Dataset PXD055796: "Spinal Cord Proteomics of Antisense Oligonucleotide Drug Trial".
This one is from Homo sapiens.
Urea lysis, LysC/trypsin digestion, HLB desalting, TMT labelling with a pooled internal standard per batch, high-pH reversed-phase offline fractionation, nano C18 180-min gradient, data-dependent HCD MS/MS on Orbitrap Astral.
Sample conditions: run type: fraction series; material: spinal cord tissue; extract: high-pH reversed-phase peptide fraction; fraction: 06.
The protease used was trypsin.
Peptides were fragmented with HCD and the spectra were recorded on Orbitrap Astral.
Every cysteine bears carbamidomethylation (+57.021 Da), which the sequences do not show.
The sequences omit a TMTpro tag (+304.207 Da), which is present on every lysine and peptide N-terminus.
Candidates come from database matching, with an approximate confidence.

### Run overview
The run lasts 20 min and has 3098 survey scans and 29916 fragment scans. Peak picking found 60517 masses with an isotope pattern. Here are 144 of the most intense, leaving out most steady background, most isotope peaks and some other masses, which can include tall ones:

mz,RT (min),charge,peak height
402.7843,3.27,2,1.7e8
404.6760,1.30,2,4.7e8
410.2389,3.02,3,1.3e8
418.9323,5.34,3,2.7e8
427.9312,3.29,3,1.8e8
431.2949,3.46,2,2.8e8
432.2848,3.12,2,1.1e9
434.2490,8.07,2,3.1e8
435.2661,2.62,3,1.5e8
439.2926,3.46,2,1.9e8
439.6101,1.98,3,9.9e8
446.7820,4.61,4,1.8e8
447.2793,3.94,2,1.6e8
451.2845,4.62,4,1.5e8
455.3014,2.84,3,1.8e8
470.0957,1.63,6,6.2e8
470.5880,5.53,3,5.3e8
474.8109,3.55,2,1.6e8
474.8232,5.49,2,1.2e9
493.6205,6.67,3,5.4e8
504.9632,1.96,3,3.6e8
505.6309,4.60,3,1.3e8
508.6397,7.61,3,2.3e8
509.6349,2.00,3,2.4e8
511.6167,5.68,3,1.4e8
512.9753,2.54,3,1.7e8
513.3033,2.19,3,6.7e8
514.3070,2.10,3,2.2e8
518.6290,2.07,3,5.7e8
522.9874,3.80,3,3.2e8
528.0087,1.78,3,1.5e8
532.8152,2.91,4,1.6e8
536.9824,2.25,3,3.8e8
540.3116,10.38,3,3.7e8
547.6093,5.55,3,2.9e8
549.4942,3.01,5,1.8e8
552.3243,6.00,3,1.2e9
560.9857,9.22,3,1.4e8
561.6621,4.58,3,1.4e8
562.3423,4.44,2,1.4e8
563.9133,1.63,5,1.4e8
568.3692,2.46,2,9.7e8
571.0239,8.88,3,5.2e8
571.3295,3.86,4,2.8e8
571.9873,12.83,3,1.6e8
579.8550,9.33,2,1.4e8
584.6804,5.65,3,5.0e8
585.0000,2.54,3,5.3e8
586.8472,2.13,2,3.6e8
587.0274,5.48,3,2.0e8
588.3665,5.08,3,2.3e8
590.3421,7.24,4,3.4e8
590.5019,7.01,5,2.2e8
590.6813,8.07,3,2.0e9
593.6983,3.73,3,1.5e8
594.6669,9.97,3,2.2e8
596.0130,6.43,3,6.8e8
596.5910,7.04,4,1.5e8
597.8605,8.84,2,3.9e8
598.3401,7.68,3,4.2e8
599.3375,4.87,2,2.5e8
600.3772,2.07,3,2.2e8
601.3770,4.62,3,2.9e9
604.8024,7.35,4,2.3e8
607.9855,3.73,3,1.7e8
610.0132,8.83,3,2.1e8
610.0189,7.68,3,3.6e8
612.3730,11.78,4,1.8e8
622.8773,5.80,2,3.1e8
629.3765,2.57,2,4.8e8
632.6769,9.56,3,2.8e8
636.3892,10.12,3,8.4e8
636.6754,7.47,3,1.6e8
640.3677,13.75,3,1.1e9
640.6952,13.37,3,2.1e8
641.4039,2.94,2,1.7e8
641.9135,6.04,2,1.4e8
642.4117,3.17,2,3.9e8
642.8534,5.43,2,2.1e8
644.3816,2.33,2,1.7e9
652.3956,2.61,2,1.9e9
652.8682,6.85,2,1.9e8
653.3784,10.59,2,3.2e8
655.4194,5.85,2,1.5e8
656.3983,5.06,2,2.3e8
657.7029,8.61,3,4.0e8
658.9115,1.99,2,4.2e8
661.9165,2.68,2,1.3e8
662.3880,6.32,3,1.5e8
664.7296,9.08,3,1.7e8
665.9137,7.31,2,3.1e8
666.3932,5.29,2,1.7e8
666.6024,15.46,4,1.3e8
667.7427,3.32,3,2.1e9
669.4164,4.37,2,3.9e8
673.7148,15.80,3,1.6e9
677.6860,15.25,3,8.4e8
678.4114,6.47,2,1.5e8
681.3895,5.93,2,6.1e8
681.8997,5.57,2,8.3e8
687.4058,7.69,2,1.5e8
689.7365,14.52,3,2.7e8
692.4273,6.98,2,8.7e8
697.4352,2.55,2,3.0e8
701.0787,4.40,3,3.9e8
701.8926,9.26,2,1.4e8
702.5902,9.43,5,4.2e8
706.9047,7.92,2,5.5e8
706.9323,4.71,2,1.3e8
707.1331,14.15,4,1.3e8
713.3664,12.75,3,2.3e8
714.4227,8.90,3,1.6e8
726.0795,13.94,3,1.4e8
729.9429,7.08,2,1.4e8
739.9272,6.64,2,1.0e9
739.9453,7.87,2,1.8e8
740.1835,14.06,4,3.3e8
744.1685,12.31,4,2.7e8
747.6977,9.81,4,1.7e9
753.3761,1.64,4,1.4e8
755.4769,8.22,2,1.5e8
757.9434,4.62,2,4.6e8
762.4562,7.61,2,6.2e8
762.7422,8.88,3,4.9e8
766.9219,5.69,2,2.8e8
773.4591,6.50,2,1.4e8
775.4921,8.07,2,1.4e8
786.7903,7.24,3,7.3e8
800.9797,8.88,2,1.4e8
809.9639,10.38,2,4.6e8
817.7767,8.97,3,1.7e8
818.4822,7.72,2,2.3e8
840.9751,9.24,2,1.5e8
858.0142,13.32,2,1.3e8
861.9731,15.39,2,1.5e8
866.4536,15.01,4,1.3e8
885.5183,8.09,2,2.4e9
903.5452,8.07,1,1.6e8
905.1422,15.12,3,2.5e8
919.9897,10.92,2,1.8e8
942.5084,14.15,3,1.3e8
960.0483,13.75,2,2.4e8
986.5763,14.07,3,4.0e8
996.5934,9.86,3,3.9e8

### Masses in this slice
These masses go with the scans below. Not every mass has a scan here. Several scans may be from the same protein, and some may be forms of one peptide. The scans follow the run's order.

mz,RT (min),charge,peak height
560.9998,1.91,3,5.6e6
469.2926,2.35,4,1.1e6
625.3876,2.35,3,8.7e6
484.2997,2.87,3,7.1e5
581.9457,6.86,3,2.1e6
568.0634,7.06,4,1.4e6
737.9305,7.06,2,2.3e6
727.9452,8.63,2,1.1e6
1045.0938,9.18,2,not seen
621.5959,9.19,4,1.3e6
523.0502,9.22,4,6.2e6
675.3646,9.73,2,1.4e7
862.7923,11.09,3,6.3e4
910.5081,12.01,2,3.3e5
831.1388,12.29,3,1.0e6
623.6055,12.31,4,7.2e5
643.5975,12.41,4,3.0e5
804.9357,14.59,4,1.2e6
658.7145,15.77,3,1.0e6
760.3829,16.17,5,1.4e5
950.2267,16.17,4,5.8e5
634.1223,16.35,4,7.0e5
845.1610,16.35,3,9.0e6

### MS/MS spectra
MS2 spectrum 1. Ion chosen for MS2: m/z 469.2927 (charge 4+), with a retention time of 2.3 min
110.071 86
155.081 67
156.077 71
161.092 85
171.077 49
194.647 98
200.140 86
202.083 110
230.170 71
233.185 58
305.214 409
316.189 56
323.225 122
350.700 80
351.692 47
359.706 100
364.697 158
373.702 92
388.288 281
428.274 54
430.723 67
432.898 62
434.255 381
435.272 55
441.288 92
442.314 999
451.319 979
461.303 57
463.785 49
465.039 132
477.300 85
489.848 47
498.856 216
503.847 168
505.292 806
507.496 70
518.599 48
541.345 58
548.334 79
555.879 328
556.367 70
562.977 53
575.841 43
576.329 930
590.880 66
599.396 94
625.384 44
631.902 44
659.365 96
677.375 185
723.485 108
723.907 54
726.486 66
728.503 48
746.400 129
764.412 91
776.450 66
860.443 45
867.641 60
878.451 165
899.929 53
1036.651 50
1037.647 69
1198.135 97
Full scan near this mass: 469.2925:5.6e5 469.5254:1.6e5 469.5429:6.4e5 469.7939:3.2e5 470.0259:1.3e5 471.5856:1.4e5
Marked peaks: {"y2²⁺": 442.31, "y1": 451.32, "b3": 576.33, "b2": 505.29, "whole tag": 305.21, "b1": 434.26, "y4²⁺": 555.88, "y3²⁺": 498.86, "b4": 677.38, "b6": 878.45, "prec-NH3⁴⁺": 465.04, "b5-H2O": 746.40, "internal SN": 202.08, "b4-H2O": 659.37, "y5²⁺": 599.40, "b5": 764.41, "a2": 477.30, "a3": 548.33, "y5-NH3²⁺": 590.88, "b6-H2O": 860.44, "prec³⁺": 625.38}
Possible sequences:
* EAATSNLKK - 0.99
Source protein: Serine/threonine-protein phosphatase 2A 65 kDa regulatory subunit A alpha isoform (PPP2R1A, P30153)

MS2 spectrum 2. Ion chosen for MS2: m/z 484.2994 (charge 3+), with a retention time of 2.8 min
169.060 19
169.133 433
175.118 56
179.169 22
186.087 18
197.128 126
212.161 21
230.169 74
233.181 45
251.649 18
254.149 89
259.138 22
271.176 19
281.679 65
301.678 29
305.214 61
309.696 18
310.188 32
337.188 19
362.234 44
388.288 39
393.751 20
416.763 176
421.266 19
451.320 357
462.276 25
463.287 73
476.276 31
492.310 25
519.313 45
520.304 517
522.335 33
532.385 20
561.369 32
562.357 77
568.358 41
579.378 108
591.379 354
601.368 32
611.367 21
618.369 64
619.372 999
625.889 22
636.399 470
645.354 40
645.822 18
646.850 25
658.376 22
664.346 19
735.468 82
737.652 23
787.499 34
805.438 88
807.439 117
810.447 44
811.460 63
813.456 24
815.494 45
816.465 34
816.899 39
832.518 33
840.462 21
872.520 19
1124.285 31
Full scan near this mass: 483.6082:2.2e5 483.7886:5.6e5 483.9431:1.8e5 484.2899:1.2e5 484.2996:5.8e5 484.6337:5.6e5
Marked peaks: {"b4": 619.37, "b3": 520.30, "y3": 636.40, "internal VP-CO": 169.13, "y1": 451.32, "a4": 591.38, "y5²⁺": 416.76, "internal VP": 197.13, "y2": 579.38, "internal GVP": 254.15, "y4": 735.47, "y2-NH3": 562.36, "b2": 463.29, "y2-NH3²⁺": 281.68, "whole tag": 305.21, "b6": 815.49, "b1": 362.23, "a6": 787.50, "y5": 832.52, "y2-H2O": 561.37, "y3-NH3²⁺": 310.19, "b4-H2O": 601.37, "a3": 492.31, "b7": 872.52, "internal GQ": 186.09}
Possible sequences:
* GTGVPVGQK - 0.99
Source protein: Neurotrimin (NTM, Q9P121)

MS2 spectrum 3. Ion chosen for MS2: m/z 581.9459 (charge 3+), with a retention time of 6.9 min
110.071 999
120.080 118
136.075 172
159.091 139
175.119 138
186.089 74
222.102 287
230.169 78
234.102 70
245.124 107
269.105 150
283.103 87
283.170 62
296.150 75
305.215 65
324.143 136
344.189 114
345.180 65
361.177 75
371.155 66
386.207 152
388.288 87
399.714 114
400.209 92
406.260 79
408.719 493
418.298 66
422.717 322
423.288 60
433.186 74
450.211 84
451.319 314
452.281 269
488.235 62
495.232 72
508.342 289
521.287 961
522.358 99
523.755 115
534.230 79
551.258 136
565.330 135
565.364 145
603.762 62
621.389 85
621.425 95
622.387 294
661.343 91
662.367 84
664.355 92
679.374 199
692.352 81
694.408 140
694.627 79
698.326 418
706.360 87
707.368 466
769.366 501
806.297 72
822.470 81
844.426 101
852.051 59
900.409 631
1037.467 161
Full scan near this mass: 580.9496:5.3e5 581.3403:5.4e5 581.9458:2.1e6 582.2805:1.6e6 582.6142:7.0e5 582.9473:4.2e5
Marked peaks: {"immonium H": 110.07, "b2": 521.29, "y8": 900.41, "y7": 769.37, "b3": 707.37, "y6": 698.33, "b4²⁺": 422.72, "a3": 679.37, "y9": 1037.47, "internal HM": 269.11, "immonium W": 159.09, "y1": 175.12, "internal WH": 324.14, "y5": 551.26, "immonium F": 120.08, "b6²⁺": 523.76, "y2-NH3": 245.12, "b4": 844.43, "y4": 450.21, "y5-NH3": 534.23, "b1": 406.26, "internal WH-CO": 296.15, "y4-NH3": 433.19, "whole tag": 305.22, "b5²⁺": 488.24, "y10-NH3²⁺": 603.76}
Possible sequences:
* TDWHMAFTGMSR - 0.99
Source protein: Protein PRRC1 (PRRC1, Q96M27)

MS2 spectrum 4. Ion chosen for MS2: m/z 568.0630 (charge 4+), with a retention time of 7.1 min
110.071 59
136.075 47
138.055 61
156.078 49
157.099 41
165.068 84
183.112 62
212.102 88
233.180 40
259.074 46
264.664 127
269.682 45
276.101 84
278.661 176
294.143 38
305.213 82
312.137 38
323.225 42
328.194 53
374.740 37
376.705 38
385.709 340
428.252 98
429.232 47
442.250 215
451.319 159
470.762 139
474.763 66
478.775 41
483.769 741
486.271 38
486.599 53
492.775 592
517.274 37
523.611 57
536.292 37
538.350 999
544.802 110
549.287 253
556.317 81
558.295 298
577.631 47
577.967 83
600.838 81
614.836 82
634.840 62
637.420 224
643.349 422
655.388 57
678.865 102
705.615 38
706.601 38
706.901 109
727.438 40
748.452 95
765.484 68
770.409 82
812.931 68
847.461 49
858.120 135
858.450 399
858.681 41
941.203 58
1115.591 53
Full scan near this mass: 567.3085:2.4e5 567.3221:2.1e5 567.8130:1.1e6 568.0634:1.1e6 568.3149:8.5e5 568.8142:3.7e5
Marked peaks: {"y2": 538.35, "b7-H2O²⁺": 483.77, "b7²⁺": 492.78, "b10²⁺": 643.35, "b5²⁺": 385.71, "b8²⁺": 558.30, "b8-H2O²⁺": 549.29, "y3": 637.42, "b6²⁺": 442.25, "b3²⁺": 278.66, "y1": 451.32, "b11²⁺": 678.87, "y4-NH3": 748.45, "internal M(+15.99)Q": 276.10, "whole tag": 305.21, "b5": 770.41, "b9²⁺": 614.84, "b3": 556.32, "y4": 765.48, "immonium H": 110.07, "b4": 655.39, "b8": 1115.59, "b4²⁺": 328.19, "internal VDLT": 429.23, "y2²⁺": 269.68, "b5-H2O²⁺": 376.71}
Possible sequences:
* GGHVDLTMLGAM(+15.99)QVSK picked at isotope +1 - 0.99
Source protein: Succinyl-CoA:3-ketoacid coenzyme A transferase 1, mitochondrial (OXCT1, P55809)

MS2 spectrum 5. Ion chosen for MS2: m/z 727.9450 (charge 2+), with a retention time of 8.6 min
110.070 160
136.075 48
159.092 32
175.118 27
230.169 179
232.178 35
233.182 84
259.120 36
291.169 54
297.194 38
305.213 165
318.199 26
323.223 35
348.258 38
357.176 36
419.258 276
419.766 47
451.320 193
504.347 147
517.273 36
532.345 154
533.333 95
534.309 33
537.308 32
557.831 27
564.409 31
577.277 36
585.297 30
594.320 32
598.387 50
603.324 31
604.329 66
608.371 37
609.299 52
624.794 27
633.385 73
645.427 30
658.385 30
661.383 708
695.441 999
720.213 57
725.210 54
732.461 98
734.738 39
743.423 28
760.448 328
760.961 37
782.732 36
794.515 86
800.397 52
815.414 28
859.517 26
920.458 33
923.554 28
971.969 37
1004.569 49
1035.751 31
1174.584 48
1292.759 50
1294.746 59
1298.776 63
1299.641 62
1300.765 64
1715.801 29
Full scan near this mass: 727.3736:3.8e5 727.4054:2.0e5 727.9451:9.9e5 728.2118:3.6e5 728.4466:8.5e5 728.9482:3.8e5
Marked peaks: {"y3": 695.44, "b3": 661.38, "b4": 760.45, "b1": 419.26, "y1": 451.32, "whole tag": 305.21, "b2": 532.35, "a2": 504.35, "a4": 732.46, "y4": 794.52, "a3": 633.39, "y2": 598.39, "b6": 1004.57, "y5": 923.55, "b4-NH3": 743.42}
Possible sequences:
* NIEVPFK - 0.99
Source protein: Cytoplasmic aconitate hydratase (ACO1, P21399)

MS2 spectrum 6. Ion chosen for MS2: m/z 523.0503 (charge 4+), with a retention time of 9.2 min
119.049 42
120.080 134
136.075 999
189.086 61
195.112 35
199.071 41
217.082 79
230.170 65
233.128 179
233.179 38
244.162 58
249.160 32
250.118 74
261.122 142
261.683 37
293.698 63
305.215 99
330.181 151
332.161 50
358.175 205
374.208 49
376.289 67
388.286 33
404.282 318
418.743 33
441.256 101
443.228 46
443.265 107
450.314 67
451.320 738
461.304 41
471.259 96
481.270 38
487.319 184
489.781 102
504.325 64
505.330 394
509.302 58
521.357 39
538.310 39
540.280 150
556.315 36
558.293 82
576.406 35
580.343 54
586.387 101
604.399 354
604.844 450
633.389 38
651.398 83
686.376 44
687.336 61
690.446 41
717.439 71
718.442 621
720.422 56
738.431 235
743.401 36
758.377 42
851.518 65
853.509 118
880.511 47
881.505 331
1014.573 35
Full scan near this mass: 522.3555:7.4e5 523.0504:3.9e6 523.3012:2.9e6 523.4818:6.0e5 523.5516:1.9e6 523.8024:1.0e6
Marked peaks: {"immonium Y": 136.08, "y1": 451.32, "b4": 718.44, "y8²⁺": 604.84, "b2": 505.33, "b3": 604.40, "b5": 881.51, "b1": 404.28, "y4": 738.43, "internal YPP": 358.18, "b2-H2O": 487.32, "internal YP-CO": 233.13, "internal YP": 261.12, "a5": 853.51, "b3-H2O": 586.39, "whole tag": 305.22, "internal PPYI": 471.26, "y3": 651.40, "internal PPYIS": 558.29, "internal SE": 217.08, "a1": 376.29, "y5": 851.52, "internal SE-CO": 189.09, "internal PPYISE": 687.34, "y4-H2O": 720.42, "internal PYI": 374.21, "y9²⁺": 686.38, "internal SE-H2O": 199.07, "a4": 690.45, "y3-H2O": 633.39, "y2²⁺": 261.68, "y10²⁺": 743.40, "y7²⁺": 556.32, "a3": 576.41, "y6": 1014.57, "internal PP": 195.11}
Possible sequences:
* VTVNYPPYISEAK - 0.99
Source protein: Neurotrimin (NTM, Q9P121)

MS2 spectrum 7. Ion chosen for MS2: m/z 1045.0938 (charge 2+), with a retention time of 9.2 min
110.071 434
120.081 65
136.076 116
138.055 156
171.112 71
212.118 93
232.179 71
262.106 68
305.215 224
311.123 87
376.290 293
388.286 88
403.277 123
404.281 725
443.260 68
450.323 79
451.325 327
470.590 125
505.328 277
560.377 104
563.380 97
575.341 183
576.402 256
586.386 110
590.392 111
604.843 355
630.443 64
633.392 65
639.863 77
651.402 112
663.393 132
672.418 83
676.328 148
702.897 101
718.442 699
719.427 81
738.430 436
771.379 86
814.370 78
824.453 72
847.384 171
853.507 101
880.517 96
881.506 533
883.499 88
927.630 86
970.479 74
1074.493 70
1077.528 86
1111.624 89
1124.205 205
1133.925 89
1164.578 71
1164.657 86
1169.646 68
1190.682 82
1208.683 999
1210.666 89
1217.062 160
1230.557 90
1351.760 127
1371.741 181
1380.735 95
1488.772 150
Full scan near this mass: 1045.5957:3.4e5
The same neutral mass as scan 6, in a different charge state and at about the same time. Recurring here: scan 6's b1, b2, b4, b5, y1, y3, y4 and y8²⁺.
Marked peaks: {"y8": 1208.68, "b1": 404.28, "b4": 718.44, "b5": 881.51, "y4": 738.43, "y8²⁺": 604.84, "y1": 451.33, "a1": 376.29, "b2": 505.33, "a3": 576.40, "whole tag": 305.22, "y9": 1371.74, "b9": 1351.76, "immonium Y": 136.08, "y3": 651.40, "b3-H2O": 586.39, "a5": 853.51, "y7": 1111.62, "y8-H2O": 1190.68, "y3-H2O": 633.39}
Possible sequences:
* VTVNYPPYISEAK - 0.99
Source protein: Neurotrimin (NTM, Q9P121)

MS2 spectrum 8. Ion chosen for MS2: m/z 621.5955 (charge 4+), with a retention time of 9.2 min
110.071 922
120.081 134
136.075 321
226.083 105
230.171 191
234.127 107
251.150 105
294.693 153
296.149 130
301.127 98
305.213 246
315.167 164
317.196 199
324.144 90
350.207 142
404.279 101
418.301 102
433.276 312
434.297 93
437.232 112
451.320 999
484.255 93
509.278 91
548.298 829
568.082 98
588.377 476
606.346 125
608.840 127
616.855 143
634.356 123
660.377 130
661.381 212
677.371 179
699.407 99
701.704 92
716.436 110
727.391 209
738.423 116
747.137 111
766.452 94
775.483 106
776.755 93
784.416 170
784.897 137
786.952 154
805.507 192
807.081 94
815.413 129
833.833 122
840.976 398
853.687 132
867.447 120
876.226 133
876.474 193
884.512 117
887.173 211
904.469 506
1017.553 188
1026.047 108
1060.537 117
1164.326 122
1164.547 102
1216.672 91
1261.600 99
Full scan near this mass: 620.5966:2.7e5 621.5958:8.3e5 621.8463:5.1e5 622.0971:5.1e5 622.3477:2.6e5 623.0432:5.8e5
Marked peaks: {"y1": 451.32, "immonium H": 110.07, "b2": 548.30, "b5": 904.47, "y2": 588.38, "b1": 433.28, "whole tag": 305.21, "b3": 661.38, "b9²⁺": 727.39, "a5": 876.47, "b6": 1017.55, "y8²⁺": 677.37, "b10²⁺": 784.42, "internal NVT": 315.17, "y2²⁺": 294.69, "y3-NH3²⁺": 350.21, "internal HW-CO": 296.15, "y7²⁺": 608.84, "b8²⁺": 634.36, "internal LHW": 437.23, "y3": 716.44, "y14²⁺": 1026.05, "internal LH": 251.15, "y3-NH3": 699.41, "internal WN": 301.13, "y1-NH3": 434.30, "y7": 1216.67, "internal HW": 324.14}
Possible sequences:
* QDIENILHWNVTQHK - 0.99
Source protein: Cytoplasmic aconitate hydratase (ACO1, P21399)

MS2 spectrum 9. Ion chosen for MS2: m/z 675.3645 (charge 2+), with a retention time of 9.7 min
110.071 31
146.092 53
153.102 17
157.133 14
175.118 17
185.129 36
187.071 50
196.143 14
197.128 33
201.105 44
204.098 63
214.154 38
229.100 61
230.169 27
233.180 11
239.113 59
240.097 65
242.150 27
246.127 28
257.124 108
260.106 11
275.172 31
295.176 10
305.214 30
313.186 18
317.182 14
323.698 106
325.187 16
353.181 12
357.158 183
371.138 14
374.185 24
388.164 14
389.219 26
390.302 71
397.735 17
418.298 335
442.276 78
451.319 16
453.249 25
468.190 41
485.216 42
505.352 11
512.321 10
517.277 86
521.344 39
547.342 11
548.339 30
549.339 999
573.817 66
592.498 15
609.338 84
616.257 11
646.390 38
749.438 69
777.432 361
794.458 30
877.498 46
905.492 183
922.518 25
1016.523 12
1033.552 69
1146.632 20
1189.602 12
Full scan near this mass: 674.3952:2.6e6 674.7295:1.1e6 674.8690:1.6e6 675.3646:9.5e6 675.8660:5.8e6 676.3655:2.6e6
Marked peaks: {"b2": 549.34, "b4": 777.43, "b1": 418.30, "internal PMQ": 357.16, "b5": 905.49, "internal QQ": 257.12, "a1": 390.30, "a4": 749.44, "b6": 1033.55, "y2": 204.10, "internal MP": 229.10, "y2-NH3": 187.07, "a5": 877.50, "internal MP-CO": 201.11, "internal PMQQ": 485.22, "a2": 521.34, "internal QI-CO": 214.15, "b3": 646.39, "internal IA": 185.13, "whole tag": 305.21, "internal QI": 242.15, "b7": 1146.63, "internal QIA": 313.19, "internal MQQ": 388.16, "internal IA-CO": 157.13, "y3": 317.18, "b6-NH3": 1016.52, "internal MQ": 260.11}
Possible sequences:
* LMPMQQIAN - 0.99
Source protein: Succinyl-CoA:3-ketoacid coenzyme A transferase 1, mitochondrial (OXCT1, P55809)

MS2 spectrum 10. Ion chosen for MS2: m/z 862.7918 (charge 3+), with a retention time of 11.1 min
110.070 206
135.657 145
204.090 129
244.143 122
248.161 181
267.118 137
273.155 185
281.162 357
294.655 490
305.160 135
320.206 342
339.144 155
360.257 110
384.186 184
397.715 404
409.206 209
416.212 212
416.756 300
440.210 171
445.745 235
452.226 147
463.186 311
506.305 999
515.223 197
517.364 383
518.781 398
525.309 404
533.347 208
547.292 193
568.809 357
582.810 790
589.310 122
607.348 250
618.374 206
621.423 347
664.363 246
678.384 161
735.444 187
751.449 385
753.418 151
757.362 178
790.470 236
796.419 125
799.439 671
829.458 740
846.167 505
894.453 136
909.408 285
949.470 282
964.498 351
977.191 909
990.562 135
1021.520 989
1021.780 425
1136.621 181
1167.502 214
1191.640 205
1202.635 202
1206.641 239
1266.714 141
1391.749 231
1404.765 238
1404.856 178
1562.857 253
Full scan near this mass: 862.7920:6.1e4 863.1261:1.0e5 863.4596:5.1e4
Marked peaks: -
Possible sequences: unknown

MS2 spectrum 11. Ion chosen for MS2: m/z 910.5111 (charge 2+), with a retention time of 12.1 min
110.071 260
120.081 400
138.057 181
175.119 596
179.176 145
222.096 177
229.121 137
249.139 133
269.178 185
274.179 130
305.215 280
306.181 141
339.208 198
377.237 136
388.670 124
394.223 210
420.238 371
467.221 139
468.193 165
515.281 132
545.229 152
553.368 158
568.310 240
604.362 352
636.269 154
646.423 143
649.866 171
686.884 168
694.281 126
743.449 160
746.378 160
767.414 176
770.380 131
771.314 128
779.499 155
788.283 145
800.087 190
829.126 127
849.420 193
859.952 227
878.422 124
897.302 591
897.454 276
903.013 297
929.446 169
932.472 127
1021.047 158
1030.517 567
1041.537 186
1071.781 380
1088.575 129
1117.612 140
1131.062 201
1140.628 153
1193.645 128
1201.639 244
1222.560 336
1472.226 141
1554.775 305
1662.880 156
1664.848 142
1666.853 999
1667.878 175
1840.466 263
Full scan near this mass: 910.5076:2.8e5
Marked peaks: -
Possible sequences: no reliable match

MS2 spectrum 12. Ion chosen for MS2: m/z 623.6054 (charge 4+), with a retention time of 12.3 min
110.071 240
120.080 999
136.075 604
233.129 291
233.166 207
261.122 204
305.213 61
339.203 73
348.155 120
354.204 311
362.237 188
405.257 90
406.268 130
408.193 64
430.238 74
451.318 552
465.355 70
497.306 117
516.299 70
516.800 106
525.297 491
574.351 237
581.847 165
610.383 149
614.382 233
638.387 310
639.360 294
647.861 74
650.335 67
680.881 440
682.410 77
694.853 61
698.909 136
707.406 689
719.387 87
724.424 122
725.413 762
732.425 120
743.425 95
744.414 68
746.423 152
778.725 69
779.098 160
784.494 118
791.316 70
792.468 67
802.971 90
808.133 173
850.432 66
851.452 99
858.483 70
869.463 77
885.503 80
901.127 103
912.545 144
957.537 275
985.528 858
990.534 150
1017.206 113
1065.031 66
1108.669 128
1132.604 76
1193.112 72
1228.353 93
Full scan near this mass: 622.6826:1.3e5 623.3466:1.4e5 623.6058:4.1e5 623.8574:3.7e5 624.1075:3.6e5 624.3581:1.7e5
Marked peaks: {"immonium Y": 136.08, "y1": 451.32, "b10-H2O²⁺": 680.88, "b9²⁺": 639.36, "immonium H": 110.07, "b3": 574.35, "y2": 614.38, "b8²⁺": 581.85, "b11²⁺": 746.42, "b6": 912.55, "b5": 784.49, "b12²⁺": 802.97, "y5-H2O": 869.46, "internal PLQ": 339.20, "b7-H2O²⁺": 516.30, "whole tag": 305.21}
Possible sequences:
* TPAPLQHLDTLLDGTYK - 0.99
Source protein: Protein PTHB1 (BBS9, Q3SYG4)

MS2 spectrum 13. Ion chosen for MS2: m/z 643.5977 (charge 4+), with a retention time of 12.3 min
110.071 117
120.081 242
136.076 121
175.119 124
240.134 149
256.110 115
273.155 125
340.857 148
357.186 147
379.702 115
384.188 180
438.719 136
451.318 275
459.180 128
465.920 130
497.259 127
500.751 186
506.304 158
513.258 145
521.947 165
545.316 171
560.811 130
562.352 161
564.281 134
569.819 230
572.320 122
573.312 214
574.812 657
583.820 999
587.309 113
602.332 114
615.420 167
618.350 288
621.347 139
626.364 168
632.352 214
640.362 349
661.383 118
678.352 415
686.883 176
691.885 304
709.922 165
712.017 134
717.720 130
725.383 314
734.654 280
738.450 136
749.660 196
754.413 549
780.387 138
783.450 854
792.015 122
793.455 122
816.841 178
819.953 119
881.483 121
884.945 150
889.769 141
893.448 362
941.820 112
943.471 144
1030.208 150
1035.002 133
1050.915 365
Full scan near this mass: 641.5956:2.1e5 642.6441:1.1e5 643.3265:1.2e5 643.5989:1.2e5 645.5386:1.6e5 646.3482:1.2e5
Marked peaks: {"b8²⁺": 583.82, "b4": 783.45, "b8-H2O²⁺": 574.81, "b11²⁺": 754.41, "y6": 678.35, "y9": 893.45, "b9²⁺": 640.36, "immonium F": 120.08, "b2": 573.31, "internal PGTQ": 384.19, "a2": 545.32, "y4": 506.30, "y9-NH3²⁺": 438.72, "y1": 175.12, "immonium H": 110.07}
Possible sequences:
* MHPLPGTQLLDVAGGTGDIAFR picked at isotope +1 - 0.90
Source protein: 2-methoxy-6-polyprenyl-1,4-benzoquinol methylase, mitochondrial (COQ5, Q5HYK3)

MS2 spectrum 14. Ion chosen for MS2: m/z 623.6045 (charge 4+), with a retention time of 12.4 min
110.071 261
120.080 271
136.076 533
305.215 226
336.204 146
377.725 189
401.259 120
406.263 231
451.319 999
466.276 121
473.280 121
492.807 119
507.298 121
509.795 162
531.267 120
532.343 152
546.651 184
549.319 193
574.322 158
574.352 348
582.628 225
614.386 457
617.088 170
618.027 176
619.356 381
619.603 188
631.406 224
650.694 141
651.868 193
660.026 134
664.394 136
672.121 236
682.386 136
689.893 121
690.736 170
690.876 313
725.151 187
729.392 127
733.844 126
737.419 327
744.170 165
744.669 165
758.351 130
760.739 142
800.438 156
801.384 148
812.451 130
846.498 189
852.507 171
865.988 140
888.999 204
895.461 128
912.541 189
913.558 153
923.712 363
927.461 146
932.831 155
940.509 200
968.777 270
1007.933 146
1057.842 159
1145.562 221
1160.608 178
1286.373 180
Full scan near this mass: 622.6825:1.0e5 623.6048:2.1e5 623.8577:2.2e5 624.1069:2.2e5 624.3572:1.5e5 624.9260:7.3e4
Same precursor as scan 12 and at about the same time. Shared peaks include that scan's b3, b6, y1 and y2.
Marked peaks: {"y1": 451.32, "immonium Y": 136.08, "y2": 614.39, "prec-NH3⁴⁺": 619.36, "b3": 574.35, "b11-H2O²⁺": 737.42, "immonium H": 110.07, "b1": 406.26, "whole tag": 305.22, "b14²⁺": 889.00, "y4-H2O²⁺": 377.73, "b6": 912.54, "prec-NH3⁴⁺+i": 619.60, "b10²⁺": 689.89}
Possible sequences:
* TPAPLQHLDTLLDGTYK - 0.90
Source protein: Protein PTHB1 (BBS9, Q3SYG4)

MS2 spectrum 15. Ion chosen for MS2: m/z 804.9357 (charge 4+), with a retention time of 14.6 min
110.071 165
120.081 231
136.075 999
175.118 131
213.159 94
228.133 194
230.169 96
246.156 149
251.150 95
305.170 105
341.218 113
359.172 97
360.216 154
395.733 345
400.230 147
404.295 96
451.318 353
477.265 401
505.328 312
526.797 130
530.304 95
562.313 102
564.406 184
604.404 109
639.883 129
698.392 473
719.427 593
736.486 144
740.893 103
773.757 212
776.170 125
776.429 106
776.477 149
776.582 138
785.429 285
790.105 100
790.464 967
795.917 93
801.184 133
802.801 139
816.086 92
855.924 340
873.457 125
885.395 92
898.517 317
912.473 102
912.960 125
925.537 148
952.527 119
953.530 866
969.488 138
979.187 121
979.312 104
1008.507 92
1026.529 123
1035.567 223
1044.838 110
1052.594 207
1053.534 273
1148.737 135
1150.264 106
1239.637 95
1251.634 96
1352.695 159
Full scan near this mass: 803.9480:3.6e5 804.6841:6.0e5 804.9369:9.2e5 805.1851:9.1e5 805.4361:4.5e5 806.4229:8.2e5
Marked peaks: {"immonium Y": 136.08, "b5": 790.46, "b6": 953.53, "b4": 719.43, "y7": 698.39, "y17²⁺": 855.92, "y9": 898.52, "b2": 505.33, "y8": 785.43, "y10": 1035.57, "b7": 1052.59, "internal LN": 228.13, "immonium H": 110.07, "y13": 1352.70, "y2": 246.16, "a6": 925.54, "y19²⁺": 969.49, "y1": 175.12, "internal LLN": 341.22, "b3": 604.40, "y18²⁺": 912.47, "y12": 1251.63, "y5": 530.30, "internal HI": 251.15, "internal IV": 213.16}
Possible sequences:
* SIVDAYVLLNLGDSVTTDHISPAGNIAR picked at isotope +1 - 0.99
Source protein: Cytoplasmic aconitate hydratase (ACO1, P21399)

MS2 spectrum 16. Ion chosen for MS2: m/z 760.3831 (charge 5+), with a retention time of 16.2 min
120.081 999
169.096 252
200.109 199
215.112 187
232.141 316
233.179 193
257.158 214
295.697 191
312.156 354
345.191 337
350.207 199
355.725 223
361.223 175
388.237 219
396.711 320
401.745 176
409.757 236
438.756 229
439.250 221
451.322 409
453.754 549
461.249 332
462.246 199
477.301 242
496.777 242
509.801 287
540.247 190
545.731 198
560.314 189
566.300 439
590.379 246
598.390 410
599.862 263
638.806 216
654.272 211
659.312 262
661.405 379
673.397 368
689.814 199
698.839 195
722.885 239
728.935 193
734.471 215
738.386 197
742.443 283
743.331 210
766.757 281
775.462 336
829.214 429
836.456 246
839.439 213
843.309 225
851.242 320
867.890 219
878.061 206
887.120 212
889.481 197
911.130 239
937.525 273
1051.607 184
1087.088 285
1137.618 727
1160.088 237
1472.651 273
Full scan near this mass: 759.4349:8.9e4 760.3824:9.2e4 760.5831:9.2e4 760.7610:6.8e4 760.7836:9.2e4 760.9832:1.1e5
Marked peaks: {"immonium F": 120.08, "y10": 1137.62, "y6": 673.40, "internal PVD": 312.16, "b5": 775.46, "y4": 461.25, "y2": 232.14, "y8": 937.53, "b3": 590.38, "y7": 836.46, "b2": 477.30, "b6-NH3": 889.48, "y5": 560.31, "y2-NH3": 215.11}
Possible sequences:
* ATIANMCPEYGATAAFFPVDEVSITYLVQTGR picked at isotope +1 - 0.90
Source protein: Cytoplasmic aconitate hydratase (ACO1, P21399)

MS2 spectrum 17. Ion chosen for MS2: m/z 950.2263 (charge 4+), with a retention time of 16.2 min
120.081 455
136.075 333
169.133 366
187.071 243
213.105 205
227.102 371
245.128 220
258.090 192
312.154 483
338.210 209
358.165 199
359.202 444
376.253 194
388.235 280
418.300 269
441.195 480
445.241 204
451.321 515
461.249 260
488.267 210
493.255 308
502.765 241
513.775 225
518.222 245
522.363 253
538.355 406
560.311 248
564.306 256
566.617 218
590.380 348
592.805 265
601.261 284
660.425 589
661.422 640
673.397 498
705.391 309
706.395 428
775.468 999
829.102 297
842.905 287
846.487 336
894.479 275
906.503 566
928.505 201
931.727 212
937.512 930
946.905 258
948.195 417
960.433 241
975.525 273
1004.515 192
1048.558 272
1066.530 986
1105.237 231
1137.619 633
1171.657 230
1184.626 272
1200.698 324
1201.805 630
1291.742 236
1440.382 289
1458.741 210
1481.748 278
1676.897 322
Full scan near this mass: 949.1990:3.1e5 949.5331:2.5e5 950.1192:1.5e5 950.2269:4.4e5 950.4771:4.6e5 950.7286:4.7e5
Marked peaks: {"b5": 775.47, "b7": 1066.53, "y8": 937.51, "b4": 661.42, "y10": 1137.62, "b6": 906.50, "y6": 673.40, "internal PVD": 312.15, "internal PVDE": 441.20, "immonium F": 120.08, "b3": 590.38, "immonium Y": 136.08, "y15": 1676.90, "y19-NH3²⁺": 1048.56, "y4": 461.25, "y5": 560.31, "internal PEYGA": 518.22, "b1": 376.25}
Possible sequences:
* ATIANMCPEYGATAAFFPVDEVSITYLVQTGR picked at isotope +1 - 0.90
Source protein: Cytoplasmic aconitate hydratase (ACO1, P21399)

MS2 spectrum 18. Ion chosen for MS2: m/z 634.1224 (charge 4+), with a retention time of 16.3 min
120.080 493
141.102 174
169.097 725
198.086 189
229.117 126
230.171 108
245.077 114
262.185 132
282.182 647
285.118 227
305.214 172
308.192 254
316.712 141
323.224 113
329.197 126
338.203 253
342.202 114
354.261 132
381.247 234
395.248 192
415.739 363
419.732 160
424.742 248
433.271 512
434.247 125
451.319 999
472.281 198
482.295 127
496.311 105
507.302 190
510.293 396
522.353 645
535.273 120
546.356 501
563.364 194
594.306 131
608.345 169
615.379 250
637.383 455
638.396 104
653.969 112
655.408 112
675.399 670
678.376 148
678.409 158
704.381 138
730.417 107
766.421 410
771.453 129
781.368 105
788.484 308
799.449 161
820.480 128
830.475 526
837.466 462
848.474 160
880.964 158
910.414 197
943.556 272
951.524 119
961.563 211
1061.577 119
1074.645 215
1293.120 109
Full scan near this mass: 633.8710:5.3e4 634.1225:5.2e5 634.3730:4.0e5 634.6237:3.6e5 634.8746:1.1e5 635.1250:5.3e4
Marked peaks: {"y1": 451.32, "internal LPA": 282.18, "y2": 522.35, "b5-H2O": 830.48, "b1": 433.27, "b2": 546.36, "y5": 837.47, "y3": 637.38, "y4": 766.42, "internal PAIVE": 510.29, "b6-H2O": 943.56, "b3-H2O": 615.38, "internal PAIV": 381.25, "b7": 1074.65, "b6": 961.56, "whole tag": 305.21, "b5": 848.47, "a5": 820.48, "y7-H2O": 1061.58, "internal IVE": 342.20, "y11²⁺": 730.42}
Possible sequences:
* QLSQSLLPAIVELAEDAK - 0.99
Source protein: Serine/threonine-protein phosphatase 2A 65 kDa regulatory subunit A alpha isoform (PPP2R1A, P30153) (or a close relative)

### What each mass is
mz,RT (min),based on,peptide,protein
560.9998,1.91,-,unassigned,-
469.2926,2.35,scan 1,EAATSNLKK,PPP2R1A
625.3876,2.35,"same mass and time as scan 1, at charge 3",EAATSNLKK,PPP2R1A
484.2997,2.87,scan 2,GTGVPVGQK,NTM
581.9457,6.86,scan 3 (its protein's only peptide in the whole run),TDWHMAFTGMSR,PRRC1 (rests on one peptide)
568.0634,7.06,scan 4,GGHVDLTMLGAM(+15.99)QVSK picked at isotope +1,OXCT1
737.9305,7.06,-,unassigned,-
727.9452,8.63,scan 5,NIEVPFK,ACO1
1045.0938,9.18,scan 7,VTVNYPPYISEAK,NTM
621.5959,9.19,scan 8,QDIENILHWNVTQHK,ACO1
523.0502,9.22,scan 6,VTVNYPPYISEAK,NTM
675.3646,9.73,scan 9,LMPMQQIAN,OXCT1
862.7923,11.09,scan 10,unassigned,-
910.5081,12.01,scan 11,unassigned,-
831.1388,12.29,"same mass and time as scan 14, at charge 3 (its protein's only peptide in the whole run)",TPAPLQHLDTLLDGTYK,BBS9 (rests on one peptide)
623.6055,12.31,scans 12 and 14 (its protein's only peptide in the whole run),TPAPLQHLDTLLDGTYK,BBS9 (rests on one peptide)
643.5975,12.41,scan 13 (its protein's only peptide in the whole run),MHPLPGTQLLDVAGGTGDIAFR picked at isotope +1,COQ5 (rests on one peptide)
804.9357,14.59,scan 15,SIVDAYVLLNLGDSVTTDHISPAGNIAR picked at isotope +1,ACO1
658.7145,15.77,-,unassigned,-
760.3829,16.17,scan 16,ATIANMCPEYGATAAFFPVDEVSITYLVQTGR picked at isotope +1,ACO1
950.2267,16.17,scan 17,ATIANMCPEYGATAAFFPVDEVSITYLVQTGR picked at isotope +1,ACO1
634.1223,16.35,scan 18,QLSQSLLPAIVELAEDAK,PPP2R1A (or a close relative)
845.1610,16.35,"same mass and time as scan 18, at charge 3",QLSQSLLPAIVELAEDAK,PPP2R1A (or a close relative)

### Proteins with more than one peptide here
- Scans 1 and 18: 2 peptides of Serine/threonine-protein phosphatase 2A 65 kDa regulatory subunit A alpha isoform (PPP2R1A, P30153). These scans cover residues 399-416 and 460-468 of its 589 residues. 1 of the peptides could also come from a close relative.
- Scans 2, 6 and 7: 2 peptides of Neurotrimin (NTM, Q9P121). These scans cover residues 217-238 of its 344 residues.
- Scans 4 and 9: 2 peptides of Succinyl-CoA:3-ketoacid coenzyme A transferase 1, mitochondrial (OXCT1, P55809). These scans cover residues 391-406 and 512-520 of its 520 residues.
- Scans 5, 8, 15, 16 and 17: 4 peptides of Cytoplasmic aconitate hydratase (ACO1, P21399). These scans cover residues 58-79, 294-325 and 661-688 of its 889 residues.